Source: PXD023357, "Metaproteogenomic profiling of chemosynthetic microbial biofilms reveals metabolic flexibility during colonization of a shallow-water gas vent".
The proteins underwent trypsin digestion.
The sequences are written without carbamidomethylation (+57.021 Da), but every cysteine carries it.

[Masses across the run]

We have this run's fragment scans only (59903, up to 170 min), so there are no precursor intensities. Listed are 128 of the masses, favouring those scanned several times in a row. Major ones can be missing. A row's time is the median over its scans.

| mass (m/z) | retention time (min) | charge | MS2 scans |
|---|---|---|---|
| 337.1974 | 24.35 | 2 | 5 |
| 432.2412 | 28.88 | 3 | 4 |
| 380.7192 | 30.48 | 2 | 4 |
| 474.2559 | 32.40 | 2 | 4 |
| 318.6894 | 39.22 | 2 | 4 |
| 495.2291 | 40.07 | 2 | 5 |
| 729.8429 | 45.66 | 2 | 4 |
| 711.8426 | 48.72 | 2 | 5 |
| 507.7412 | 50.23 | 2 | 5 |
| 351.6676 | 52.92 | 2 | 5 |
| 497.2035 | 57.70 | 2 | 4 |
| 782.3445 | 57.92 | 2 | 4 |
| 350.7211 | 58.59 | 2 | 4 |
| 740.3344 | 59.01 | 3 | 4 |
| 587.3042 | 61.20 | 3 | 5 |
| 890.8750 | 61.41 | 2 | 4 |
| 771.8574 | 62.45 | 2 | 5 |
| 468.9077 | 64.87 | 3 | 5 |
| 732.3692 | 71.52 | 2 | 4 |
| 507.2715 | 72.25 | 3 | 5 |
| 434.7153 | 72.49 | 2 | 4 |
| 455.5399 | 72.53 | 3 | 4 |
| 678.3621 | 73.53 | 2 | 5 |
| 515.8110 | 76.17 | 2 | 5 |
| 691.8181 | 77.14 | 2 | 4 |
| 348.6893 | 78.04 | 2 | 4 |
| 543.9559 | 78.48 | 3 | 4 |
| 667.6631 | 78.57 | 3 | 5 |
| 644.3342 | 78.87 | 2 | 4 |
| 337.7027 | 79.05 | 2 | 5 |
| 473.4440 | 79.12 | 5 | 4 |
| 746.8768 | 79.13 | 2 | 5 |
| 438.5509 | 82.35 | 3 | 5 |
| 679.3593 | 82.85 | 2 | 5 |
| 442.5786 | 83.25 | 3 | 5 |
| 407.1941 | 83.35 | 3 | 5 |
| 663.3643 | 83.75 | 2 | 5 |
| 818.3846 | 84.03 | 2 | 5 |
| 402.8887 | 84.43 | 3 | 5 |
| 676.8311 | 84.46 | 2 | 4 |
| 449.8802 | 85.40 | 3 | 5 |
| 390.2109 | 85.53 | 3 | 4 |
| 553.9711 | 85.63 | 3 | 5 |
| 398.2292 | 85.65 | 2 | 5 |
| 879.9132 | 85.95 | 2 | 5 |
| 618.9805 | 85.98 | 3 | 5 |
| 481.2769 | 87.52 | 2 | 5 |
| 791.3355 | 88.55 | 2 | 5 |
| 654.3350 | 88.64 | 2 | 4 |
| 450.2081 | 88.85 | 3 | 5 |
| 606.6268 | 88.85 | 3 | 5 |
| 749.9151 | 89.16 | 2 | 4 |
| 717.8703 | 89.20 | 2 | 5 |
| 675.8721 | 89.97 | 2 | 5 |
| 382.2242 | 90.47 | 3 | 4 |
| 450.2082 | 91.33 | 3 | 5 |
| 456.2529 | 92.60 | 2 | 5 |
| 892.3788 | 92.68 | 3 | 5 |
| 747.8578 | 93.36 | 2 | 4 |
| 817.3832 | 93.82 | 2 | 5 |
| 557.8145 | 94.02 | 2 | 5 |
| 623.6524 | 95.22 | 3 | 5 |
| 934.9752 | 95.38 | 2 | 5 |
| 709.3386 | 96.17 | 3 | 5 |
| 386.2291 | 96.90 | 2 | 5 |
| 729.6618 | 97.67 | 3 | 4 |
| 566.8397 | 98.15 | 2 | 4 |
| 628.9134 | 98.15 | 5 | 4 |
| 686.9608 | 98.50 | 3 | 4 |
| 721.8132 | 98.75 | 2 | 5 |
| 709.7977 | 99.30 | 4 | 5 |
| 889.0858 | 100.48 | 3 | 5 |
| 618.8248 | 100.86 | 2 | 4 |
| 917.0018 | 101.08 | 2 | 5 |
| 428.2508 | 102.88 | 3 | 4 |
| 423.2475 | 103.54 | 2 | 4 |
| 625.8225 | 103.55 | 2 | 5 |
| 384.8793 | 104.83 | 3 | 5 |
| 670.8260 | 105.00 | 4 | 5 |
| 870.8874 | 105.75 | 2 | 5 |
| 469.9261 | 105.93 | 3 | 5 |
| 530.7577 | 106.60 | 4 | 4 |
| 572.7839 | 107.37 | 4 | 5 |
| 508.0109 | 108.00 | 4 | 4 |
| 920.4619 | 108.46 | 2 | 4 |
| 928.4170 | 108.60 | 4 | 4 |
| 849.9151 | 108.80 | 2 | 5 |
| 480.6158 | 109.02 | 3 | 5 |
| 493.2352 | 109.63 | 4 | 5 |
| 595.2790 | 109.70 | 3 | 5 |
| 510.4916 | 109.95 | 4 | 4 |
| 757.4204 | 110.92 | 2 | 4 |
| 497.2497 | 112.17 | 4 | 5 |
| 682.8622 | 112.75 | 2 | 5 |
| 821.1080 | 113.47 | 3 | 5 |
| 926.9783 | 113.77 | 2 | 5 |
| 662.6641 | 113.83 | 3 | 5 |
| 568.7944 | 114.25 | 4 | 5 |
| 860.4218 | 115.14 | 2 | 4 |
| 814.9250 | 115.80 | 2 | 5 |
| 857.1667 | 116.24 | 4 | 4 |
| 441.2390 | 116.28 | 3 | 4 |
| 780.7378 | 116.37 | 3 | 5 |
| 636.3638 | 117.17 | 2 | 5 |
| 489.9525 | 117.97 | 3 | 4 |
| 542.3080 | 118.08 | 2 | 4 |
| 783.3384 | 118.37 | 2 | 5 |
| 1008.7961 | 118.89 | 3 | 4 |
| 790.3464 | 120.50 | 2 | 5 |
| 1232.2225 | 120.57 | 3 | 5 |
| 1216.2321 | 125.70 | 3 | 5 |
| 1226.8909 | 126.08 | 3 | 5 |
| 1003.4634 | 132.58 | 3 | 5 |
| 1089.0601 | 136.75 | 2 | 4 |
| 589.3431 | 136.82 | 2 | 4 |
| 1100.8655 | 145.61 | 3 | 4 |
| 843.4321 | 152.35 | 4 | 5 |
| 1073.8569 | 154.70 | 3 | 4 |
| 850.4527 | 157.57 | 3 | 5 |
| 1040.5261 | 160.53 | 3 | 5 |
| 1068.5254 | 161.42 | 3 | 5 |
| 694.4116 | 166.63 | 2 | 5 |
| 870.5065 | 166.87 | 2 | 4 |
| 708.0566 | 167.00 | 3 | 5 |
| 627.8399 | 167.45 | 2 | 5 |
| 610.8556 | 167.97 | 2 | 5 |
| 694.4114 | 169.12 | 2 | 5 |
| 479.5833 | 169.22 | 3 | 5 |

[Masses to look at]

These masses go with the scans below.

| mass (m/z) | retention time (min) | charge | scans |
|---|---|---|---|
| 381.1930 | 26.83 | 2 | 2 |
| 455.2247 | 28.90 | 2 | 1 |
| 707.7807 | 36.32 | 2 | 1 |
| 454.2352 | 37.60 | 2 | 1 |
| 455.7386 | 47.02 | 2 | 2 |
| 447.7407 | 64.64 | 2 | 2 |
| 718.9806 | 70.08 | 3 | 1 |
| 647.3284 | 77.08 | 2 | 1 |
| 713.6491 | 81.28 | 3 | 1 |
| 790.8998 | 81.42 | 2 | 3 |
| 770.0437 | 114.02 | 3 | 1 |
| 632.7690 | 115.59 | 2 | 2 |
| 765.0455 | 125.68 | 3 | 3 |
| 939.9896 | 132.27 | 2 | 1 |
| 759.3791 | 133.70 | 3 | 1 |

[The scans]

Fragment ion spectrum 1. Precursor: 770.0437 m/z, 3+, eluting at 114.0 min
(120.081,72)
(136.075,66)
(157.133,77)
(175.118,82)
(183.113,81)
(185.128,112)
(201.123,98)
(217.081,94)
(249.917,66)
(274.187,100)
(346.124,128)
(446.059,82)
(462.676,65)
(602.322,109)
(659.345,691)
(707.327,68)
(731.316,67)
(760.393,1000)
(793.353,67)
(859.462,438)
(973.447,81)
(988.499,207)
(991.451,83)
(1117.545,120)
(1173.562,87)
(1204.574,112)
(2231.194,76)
Fragment ions:
* 760.393 = y7
* 659.345 = y6
* 859.462 = y8
* 988.499 = y9
* 346.124 = internal SEE
* 1117.545 = y10
* 1204.574 = y11
* 185.128 = b2
* 602.322 = y5
* 274.187 = y2
* 201.123 = internal IS
* 217.081 = internal SE
* 1173.562 = b12-H2O
* 991.451 = b10
* 175.118 = y1
* 973.447 = b10-H2O
* 183.113 = internal IS-H2O
* 157.133 = a2
* 793.353 = b8
Proposed sequence: ALLGGM(+15.99)M(+15.99)SPTISEEVTGQAEVR [99%]

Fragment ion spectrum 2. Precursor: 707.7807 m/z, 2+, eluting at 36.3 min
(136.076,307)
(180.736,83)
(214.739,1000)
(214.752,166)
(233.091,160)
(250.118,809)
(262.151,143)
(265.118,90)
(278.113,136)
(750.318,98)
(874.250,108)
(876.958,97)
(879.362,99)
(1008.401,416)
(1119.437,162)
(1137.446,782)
Fragment ions:
* 1137.446 = y9
* 1008.401 = y8
* 1119.437 = y9-H2O
* 262.151 = y2
* 879.362 = y7
* 750.318 = y6
Proposed sequence: EFEEENNMESR selected as M+1 [90%]

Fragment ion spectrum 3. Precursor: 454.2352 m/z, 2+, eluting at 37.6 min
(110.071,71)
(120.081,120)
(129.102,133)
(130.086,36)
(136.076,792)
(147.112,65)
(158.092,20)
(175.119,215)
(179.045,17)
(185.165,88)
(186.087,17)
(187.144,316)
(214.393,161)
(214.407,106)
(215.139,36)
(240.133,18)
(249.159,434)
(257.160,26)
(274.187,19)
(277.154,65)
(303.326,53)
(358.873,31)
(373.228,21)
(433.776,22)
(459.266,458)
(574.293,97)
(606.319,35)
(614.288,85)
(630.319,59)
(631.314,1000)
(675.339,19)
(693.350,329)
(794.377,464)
Fragment ions:
* 631.314 = y6
* 136.076 = Imm-Y
* 794.377 = y7
* 459.266 = y4
* 249.159 = a2
* 175.119 = y1
* 574.293 = y5
* 614.288 = y6-NH3
* 277.154 = b2
* 257.160 = y2-NH3
* 158.092 = y1-NH3
* 274.187 = y2
* 186.087 = internal GQ
Proposed sequence: IYGN(+0.98)GQVR [99%]

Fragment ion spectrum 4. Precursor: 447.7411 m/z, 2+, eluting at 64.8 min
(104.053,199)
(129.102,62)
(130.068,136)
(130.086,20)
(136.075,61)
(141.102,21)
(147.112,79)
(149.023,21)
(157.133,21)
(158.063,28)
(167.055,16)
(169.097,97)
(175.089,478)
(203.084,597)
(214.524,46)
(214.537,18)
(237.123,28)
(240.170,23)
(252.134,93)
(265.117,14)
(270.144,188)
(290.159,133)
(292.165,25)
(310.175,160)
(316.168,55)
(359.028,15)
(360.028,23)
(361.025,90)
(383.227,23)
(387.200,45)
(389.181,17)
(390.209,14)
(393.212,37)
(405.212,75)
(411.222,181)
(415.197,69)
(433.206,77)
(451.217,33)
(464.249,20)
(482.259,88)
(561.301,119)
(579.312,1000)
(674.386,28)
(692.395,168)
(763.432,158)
Fragment ions:
* 579.312 = y5
* 203.084 = b2
* 175.089 = a2
* 104.053 = Imm-M
* 270.144 = internal PAT
* 411.222 = y3
* 692.395 = y6
* 310.175 = y2
* 763.432 = y7
* 290.159 = y5^2
* 561.301 = y5-H2O
* 169.097 = internal PA
* 252.134 = internal PAT-H2O
* 482.259 = y4
* 147.112 = y1
* 433.206 = internal PATY
* 129.102 = y1-H2O
* 136.075 = Imm-Y
* 316.168 = b3
* 393.212 = y3-H2O
* 237.123 = internal TY-CO
* 674.386 = y6-H2O
* 292.165 = y2-H2O
* 383.227 = internal IPAT
* 141.102 = internal PA-CO
* 130.086 = y1-NH3
* 464.249 = y4-H2O
* 265.117 = internal TY
Proposed sequence: MAIPATYK [99%]

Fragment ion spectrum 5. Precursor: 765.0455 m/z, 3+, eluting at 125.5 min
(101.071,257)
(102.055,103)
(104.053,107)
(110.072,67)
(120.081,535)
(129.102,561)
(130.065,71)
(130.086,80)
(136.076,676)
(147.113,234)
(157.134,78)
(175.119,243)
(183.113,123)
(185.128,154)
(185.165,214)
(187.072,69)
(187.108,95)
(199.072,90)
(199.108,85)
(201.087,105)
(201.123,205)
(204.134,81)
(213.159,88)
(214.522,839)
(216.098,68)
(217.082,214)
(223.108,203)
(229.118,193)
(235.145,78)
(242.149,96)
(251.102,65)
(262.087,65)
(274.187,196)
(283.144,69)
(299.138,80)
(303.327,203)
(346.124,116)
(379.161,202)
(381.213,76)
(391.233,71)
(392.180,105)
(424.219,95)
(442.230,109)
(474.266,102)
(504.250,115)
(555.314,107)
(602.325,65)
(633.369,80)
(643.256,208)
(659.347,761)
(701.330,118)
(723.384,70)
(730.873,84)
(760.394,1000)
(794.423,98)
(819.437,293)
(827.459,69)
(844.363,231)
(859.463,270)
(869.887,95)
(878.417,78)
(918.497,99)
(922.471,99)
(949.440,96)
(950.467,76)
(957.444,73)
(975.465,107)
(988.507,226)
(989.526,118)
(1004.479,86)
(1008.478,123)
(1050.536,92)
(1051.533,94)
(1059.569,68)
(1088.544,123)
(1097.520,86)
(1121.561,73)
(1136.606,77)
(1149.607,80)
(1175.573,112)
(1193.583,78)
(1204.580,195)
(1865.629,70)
Fragment ions:
* 760.394 = y7
* 659.347 = y6
* 859.463 = y8
* 101.071 = Imm-Q
* 175.119 = y1
* 988.507 = y9
* 274.187 = y2
* 1204.580 = y11
* 185.128 = b2
* 1088.544 = b11
* 346.124 = internal SEE
* 1175.573 = b12
* 104.053 = Imm-M
* 975.465 = b10
* 102.055 = Imm-E
* 474.266 = y4
* 157.134 = a2
* 957.444 = b10-H2O
* 602.325 = y5
Proposed sequence: ALLGGMM(+15.99)SPTISEEVTGQAEVR selected as M+1 [55%]; or ALLGGM(+15.99)MSPTISEEVTGQAEVR selected as M+1 [40%]
Same sequence; the site is what is uncertain.

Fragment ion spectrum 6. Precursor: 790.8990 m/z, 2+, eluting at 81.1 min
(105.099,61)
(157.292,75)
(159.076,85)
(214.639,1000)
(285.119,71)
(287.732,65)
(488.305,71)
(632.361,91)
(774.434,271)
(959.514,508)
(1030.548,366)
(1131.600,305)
Fragment ions:
* 959.514 = y10
* 1030.548 = y11
* 1131.600 = y12
* 774.434 = y8
* 632.361 = y6
* 159.076 = b2
* 285.119 = b4-H2O
Proposed sequence: SASGFTAGQAAVSVEAK [90%]

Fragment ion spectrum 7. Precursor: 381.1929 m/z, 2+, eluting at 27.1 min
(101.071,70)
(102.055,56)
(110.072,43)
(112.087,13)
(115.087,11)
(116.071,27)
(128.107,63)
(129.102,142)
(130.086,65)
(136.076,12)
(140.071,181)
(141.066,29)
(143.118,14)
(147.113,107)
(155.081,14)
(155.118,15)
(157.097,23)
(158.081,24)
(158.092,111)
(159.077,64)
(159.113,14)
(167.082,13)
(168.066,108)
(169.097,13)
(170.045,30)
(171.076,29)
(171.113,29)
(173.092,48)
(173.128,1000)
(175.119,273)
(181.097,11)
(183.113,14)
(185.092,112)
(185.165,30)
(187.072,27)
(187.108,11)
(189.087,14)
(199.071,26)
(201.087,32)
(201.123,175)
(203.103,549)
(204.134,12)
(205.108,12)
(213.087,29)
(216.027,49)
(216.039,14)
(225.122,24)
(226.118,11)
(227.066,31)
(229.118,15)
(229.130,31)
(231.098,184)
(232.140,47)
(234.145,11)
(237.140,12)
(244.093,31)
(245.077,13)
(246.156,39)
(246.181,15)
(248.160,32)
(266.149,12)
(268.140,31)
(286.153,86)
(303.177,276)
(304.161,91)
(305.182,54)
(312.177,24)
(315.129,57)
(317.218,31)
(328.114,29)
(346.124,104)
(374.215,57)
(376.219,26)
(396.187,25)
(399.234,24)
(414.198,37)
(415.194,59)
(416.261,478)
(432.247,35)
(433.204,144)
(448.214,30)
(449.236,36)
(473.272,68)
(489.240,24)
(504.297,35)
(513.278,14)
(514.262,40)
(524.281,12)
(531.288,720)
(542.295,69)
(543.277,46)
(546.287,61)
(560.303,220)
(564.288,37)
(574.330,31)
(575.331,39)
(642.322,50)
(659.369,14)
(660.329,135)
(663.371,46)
Fragment ions:
* 531.288 = y5
* 203.103 = a2
* 416.261 = y4
* 303.177 = y3
* 175.119 = y1
* 231.098 = b2
* 201.123 = internal DI-CO
* 660.329 = y6
* 158.092 = y1-NH3
* 346.124 = b3
* 286.153 = y3-NH3
* 102.055 = Imm-E
* 642.322 = y6-H2O
* 514.262 = y5-NH3
* 246.156 = y2
* 227.066 = internal ED-H2O
* 229.130 = y2-NH3
* 213.087 = b2-H2O
* 328.114 = b3-H2O
* 171.113 = internal IG
* 399.234 = y4-NH3
* 229.118 = internal DI
* 513.278 = y5-H2O
* 143.118 = internal IG-CO
* 112.087 = Imm-R-NH3
* 245.077 = internal ED
* 266.149 = y5^2
Proposed sequence: TEDIGAR [99%]

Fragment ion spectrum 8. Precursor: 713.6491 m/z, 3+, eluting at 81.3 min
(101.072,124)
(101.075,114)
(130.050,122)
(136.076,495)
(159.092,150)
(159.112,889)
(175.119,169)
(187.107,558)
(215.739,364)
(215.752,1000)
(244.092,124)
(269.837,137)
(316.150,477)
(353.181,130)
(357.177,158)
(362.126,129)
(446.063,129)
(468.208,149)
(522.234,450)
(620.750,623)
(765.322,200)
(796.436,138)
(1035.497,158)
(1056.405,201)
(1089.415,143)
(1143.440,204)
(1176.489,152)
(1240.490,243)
Fragment ions:
* 159.112 = a2
* 620.750 = y11^2
* 187.107 = b2
* 316.150 = b3
* 522.234 = y4
* 1240.490 = y11
* 1143.440 = y10
* 1056.405 = y9
* 765.322 = y6
* 175.119 = y1
* 357.177 = internal IQD
* 1176.489 = y11-CH4SO
* 101.072 = Imm-Q
* 244.092 = internal QD
Proposed sequence: SVEIQDINPSGSM(+15.99)QDSMER [90%]

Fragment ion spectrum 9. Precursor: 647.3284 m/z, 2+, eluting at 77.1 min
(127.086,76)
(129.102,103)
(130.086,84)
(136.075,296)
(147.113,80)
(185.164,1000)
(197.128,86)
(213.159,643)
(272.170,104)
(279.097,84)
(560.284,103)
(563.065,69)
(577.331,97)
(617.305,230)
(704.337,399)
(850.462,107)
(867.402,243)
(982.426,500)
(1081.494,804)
Fragment ions:
* 185.164 = a2
* 1081.494 = y10
* 213.159 = b2
* 982.426 = y9
* 704.337 = y7
* 136.075 = Imm-Y
* 867.402 = y8
* 617.305 = y6
* 129.102 = y1-H2O
* 560.284 = y5
* 130.086 = y1-NH3
* 279.097 = internal DY
* 147.113 = y1
Proposed sequence: IVVDYSGPNMAK [99%]

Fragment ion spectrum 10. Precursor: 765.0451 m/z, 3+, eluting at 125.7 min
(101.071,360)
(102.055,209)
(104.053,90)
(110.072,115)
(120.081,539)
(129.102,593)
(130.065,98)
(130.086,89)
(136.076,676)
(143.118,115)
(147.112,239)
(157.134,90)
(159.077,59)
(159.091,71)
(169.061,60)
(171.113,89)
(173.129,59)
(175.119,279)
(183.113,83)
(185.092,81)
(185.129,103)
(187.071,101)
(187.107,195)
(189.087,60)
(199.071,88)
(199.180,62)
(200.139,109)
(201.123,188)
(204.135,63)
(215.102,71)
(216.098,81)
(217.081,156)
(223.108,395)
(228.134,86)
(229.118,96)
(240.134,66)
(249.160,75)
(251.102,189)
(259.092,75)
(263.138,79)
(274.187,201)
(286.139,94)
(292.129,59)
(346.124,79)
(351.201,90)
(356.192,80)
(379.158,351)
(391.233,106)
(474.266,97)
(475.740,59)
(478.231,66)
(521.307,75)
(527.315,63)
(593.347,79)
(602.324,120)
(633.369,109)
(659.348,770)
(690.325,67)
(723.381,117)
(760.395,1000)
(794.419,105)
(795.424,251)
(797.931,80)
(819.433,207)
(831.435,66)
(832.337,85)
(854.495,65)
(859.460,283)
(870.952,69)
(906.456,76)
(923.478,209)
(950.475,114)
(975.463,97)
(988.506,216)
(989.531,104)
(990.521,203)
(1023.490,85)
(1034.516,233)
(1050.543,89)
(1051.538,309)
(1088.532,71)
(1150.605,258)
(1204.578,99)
Fragment ions:
* 760.395 = y7
* 659.348 = y6
* 101.071 = Imm-Q
* 859.460 = y8
* 175.119 = y1
* 988.506 = y9
* 102.055 = Imm-E
* 274.187 = y2
* 602.324 = y5
* 185.129 = b2
* 1204.578 = y11
* 474.266 = y4
* 975.463 = b10
* 286.139 = internal SPT
* 157.134 = a2
* 104.053 = Imm-M
* 228.134 = internal LGG
* 346.124 = internal SEE
* 1088.532 = b11
* 690.325 = b7
Proposed sequence: ALLGGMM(+15.99)SPTISEEVTGQAEVR selected as M+1 [55%]; or ALLGGM(+15.99)MSPTISEEVTGQAEVR selected as M+1 [40%]
Same sequence; the site is what is uncertain.

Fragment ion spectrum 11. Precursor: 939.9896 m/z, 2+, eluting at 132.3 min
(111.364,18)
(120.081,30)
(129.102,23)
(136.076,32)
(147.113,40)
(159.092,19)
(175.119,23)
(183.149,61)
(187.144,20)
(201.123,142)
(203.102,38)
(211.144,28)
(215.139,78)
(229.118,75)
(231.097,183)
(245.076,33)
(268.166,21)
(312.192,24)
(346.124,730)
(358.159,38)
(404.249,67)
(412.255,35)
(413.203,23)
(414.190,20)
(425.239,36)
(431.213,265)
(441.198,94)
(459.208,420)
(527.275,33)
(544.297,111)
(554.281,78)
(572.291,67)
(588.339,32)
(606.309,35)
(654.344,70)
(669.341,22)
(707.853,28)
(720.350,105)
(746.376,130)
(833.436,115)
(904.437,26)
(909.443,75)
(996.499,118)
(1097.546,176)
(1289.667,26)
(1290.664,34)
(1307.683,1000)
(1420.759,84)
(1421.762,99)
Fragment ions:
* 1307.683 = y12
* 346.124 = b3
* 459.208 = b4
* 431.213 = a4
* 231.097 = b2
* 1097.546 = y10
* 201.123 = internal DI-CO
* 996.499 = y9
* 833.436 = y8
* 544.297 = a5
* 720.350 = y7
* 1421.762 = y13 13C
* 441.198 = b4-H2O
* 1420.759 = y13
* 554.281 = b5-H2O
* 215.139 = internal IT
* 229.118 = internal DI
* 654.344 = y12^2
* 404.249 = y4
* 572.291 = b5
* 183.149 = internal LP-CO
* 147.113 = y1
* 203.102 = a2
* 358.159 = internal EDI
* 606.309 = y6
* 1290.664 = y12-NH3
* 245.076 = internal ED
* 588.339 = internal PITYI
* 136.076 = Imm-Y
* 211.144 = internal LP
* 1289.667 = y12-H2O
* 312.192 = internal PIT
* 129.102 = y1-H2O
* 669.341 = b6
* 187.144 = internal IT-CO
Proposed sequence: TEDILPITYINSDASVK [99%]

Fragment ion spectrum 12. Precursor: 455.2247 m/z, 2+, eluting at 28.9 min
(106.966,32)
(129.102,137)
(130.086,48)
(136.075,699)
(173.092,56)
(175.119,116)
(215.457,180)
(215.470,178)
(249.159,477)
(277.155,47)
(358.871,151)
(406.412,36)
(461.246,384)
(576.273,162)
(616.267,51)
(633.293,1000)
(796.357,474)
Fragment ions:
* 633.293 = y6
* 136.075 = Imm-Y
* 249.159 = a2
* 796.357 = y7
* 461.246 = y4
* 576.273 = y5
* 175.119 = y1
* 616.267 = b6-H2O
* 277.155 = b2
Proposed sequence: IYGN(+0.98)GQTR [99%]

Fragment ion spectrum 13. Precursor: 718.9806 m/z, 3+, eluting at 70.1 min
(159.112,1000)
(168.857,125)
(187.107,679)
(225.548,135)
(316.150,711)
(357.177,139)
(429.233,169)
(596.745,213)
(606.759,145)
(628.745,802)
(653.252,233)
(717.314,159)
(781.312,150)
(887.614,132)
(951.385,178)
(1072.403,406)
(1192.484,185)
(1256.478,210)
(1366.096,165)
Relative to scan 8, the neutral mass is about 15.99 Da heavier. Shared peaks include that scan's b2 and b3. Shifted by that mass, divided by the ion's charge: that scan's y6 to 781.312, y9 to 1072.403, y11 to 1256.478, y11^2 to 628.745.
Fragment ions:
* 159.112 = a2
* 628.745 = y11^2
* 316.150 = b3
* 187.107 = b2
* 1072.403 = y9
* 653.252 = y5
* 596.745 = y11-CH4SO^2
* 1256.478 = y11
* 1192.484 = y11-CH4SO
* 951.385 = y8-CH4SO
* 429.233 = b4
* 717.314 = y6-CH4SO
* 781.312 = y6
* 357.177 = internal IQD
Proposed sequence: SVEIQDINPSGSM(+15.99)QDSM(+15.99)ER [90%]

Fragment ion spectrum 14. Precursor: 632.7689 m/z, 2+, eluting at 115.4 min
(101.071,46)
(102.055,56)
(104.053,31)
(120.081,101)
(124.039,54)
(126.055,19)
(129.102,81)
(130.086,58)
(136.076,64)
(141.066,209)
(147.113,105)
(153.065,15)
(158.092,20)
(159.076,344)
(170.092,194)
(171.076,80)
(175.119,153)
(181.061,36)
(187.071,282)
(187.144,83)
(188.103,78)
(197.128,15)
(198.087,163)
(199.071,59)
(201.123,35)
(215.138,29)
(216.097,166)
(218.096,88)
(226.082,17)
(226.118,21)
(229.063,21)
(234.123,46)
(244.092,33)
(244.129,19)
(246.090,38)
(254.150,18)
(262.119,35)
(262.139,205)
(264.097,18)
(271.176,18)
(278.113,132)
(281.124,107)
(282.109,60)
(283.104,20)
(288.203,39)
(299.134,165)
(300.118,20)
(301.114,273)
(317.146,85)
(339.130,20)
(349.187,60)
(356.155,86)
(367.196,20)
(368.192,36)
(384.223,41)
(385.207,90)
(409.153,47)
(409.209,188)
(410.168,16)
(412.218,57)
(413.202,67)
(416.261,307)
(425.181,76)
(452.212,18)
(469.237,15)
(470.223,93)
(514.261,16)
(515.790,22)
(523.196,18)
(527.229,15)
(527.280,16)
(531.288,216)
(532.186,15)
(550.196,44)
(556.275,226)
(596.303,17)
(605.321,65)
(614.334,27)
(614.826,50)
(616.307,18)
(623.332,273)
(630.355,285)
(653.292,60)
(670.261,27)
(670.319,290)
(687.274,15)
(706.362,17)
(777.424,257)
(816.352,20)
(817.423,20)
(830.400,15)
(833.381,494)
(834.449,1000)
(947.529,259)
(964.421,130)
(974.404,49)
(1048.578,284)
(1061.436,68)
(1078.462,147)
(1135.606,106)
Fragment ions:
* 833.381 = y6
* 159.076 = a2
* 670.319 = y5
* 187.071 = b2
* 301.114 = b3
* 556.275 = y4
* 262.139 = y2
* 409.209 = y3
* 1078.462 = y8
* 964.421 = y7
* 147.113 = y1
* 120.081 = Imm-F
* 129.102 = y1-H2O
* 425.181 = internal YNF
* 1061.436 = y8-NH3
* 136.076 = Imm-Y
* 653.292 = y5-NH3
* 130.086 = y1-NH3
* 102.055 = Imm-E
* 409.153 = internal NMY
* 104.053 = Imm-M
* 283.104 = b3-H2O
* 816.352 = y6-NH3
* 244.129 = y2-H2O
* 523.196 = internal NMYN
* 410.168 = internal FFD
Proposed sequence: GENMYNFFDK [99%]
Further peaks fit a co-eluting peptide: QSTLGFVDQLR/2 at m/z 632.34, with y1 175.119, b2 216.097, y2 288.203, b3 317.146, y3 416.261, y4 531.288, y5 630.355, y6 777.424, y7 834.449, y8 947.529, y9 1048.578, y10 1135.606

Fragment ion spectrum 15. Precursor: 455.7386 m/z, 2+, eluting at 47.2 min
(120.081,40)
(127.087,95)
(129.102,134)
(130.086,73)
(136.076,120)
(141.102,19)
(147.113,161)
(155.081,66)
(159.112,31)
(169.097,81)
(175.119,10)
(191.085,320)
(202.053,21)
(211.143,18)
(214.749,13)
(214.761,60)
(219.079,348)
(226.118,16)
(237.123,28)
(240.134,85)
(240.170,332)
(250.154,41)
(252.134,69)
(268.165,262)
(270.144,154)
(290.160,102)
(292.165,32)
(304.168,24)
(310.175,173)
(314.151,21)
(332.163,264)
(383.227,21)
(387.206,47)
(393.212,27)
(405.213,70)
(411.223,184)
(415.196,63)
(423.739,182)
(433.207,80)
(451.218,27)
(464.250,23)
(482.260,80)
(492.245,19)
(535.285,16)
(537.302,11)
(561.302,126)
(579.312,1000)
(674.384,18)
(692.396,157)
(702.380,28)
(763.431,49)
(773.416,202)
Against scan 4, the neutral mass is about 16.00 Da heavier. Recurring here: that scan's y1, y2, y3, y4, y5, y5^2, y6 and y7. Moved by the same mass: scan 4's b2 to 219.079, b3 to 332.163.
Fragment ions:
* 579.312 = y5
* 219.079 = b2
* 191.085 = a2
* 332.163 = b3
* 268.165 = b3-CH4SO
* 411.223 = y3
* 423.739 = p-CH4SO^2
* 310.175 = y2
* 147.113 = y1
* 692.396 = y6
* 270.144 = internal PAT
* 129.102 = y1-H2O
* 561.302 = y5-H2O
* 136.076 = Imm-Y
* 290.160 = y5^2
* 169.097 = internal PA
* 433.207 = internal PATY
* 482.260 = y4
* 130.086 = y1-NH3
* 252.134 = internal PAT-H2O
* 155.081 = b2-CH4SO
* 763.431 = y7
* 292.165 = y2-H2O
* 393.212 = y3-H2O
* 304.168 = a3
* 464.250 = y4-H2O
* 383.227 = internal IPAT
* 314.151 = b3-H2O
* 141.102 = internal PA-CO
* 211.143 = internal IP
* 674.384 = y6-H2O
* 537.302 = b6-CH4SO
Proposed sequence: M(+15.99)AIPATYK [99%]

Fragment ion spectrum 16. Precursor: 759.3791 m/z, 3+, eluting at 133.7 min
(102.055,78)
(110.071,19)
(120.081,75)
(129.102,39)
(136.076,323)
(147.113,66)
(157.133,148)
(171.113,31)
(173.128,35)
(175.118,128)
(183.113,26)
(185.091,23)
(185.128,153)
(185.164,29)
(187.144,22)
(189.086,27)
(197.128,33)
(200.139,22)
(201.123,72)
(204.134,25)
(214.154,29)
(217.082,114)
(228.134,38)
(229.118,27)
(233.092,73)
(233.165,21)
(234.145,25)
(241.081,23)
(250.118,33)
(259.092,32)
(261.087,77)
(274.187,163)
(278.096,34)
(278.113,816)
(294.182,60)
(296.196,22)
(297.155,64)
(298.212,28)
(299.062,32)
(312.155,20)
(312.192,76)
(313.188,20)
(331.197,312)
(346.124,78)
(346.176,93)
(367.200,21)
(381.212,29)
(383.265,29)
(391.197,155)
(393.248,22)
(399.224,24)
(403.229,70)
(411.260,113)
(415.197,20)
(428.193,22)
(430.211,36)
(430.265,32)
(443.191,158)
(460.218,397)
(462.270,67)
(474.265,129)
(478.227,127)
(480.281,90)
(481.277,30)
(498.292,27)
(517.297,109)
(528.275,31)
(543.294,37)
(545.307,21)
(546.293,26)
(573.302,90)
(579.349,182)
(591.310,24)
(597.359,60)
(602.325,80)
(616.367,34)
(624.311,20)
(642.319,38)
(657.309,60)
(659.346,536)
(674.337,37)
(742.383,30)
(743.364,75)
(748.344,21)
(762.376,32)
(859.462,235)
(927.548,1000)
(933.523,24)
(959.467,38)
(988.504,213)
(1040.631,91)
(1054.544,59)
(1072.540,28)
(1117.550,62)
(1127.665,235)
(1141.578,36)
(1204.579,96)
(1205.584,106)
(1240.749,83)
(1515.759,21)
Against scan 1, this peptide measures about 31.99 Da lighter. Recurring here: that scan's y1, y2, y5, y6, y8, y9, y10 and y11. Moved by the same mass: that scan's b10 to 959.467.
Fragment ions:
* 659.346 = y6
* 859.462 = y8
* 988.504 = y9
* 274.187 = y2
* 185.128 = b2
* 157.133 = a2
* 474.265 = y4
* 175.118 = y1
* 1205.584 = y11 13C
* 1204.579 = y11
* 602.325 = y5
* 346.124 = internal SEE
* 102.055 = Imm-E
* 312.192 = internal PTI
* 403.229 = y3
* 1117.550 = y10
* 657.309 = internal PTISEE
* 294.182 = internal PTI-H2O
* 1054.544 = b11-H2O
* 959.467 = b10
* 228.134 = internal LGG
* 642.319 = y6-NH3
* 674.337 = b7
* 543.294 = b6
* 1141.578 = b12-H2O
* 742.383 = y7-H2O
* 298.212 = b3
* 399.224 = internal SPTI
* 1515.759 = y14
Proposed sequence: ALLGGMMSPTISEEVTGQAEVR [99%]

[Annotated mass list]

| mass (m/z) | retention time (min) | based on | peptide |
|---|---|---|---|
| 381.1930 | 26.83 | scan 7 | TEDIGAR |
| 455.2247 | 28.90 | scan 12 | IYGN(+0.98)GQTR |
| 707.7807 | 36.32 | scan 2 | EFEEENNMESR selected as M+1 |
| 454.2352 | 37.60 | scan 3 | IYGN(+0.98)GQVR |
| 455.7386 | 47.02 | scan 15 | M(+15.99)AIPATYK |
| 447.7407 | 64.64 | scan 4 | MAIPATYK |
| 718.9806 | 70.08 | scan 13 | SVEIQDINPSGSM(+15.99)QDSM(+15.99)ER |
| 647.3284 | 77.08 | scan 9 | IVVDYSGPNMAK |
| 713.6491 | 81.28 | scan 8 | SVEIQDINPSGSM(+15.99)QDSMER |
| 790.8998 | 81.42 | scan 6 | SASGFTAGQAAVSVEAK |
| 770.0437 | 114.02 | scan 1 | ALLGGM(+15.99)M(+15.99)SPTISEEVTGQAEVR |
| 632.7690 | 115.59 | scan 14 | GENMYNFFDK |
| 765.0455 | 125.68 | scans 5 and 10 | ALLGGMM(+15.99)SPTISEEVTGQAEVR selected as M+1 (site uncertain) |
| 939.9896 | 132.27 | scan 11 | TEDILPITYINSDASVK |
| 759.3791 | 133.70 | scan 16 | ALLGGMMSPTISEEVTGQAEVR |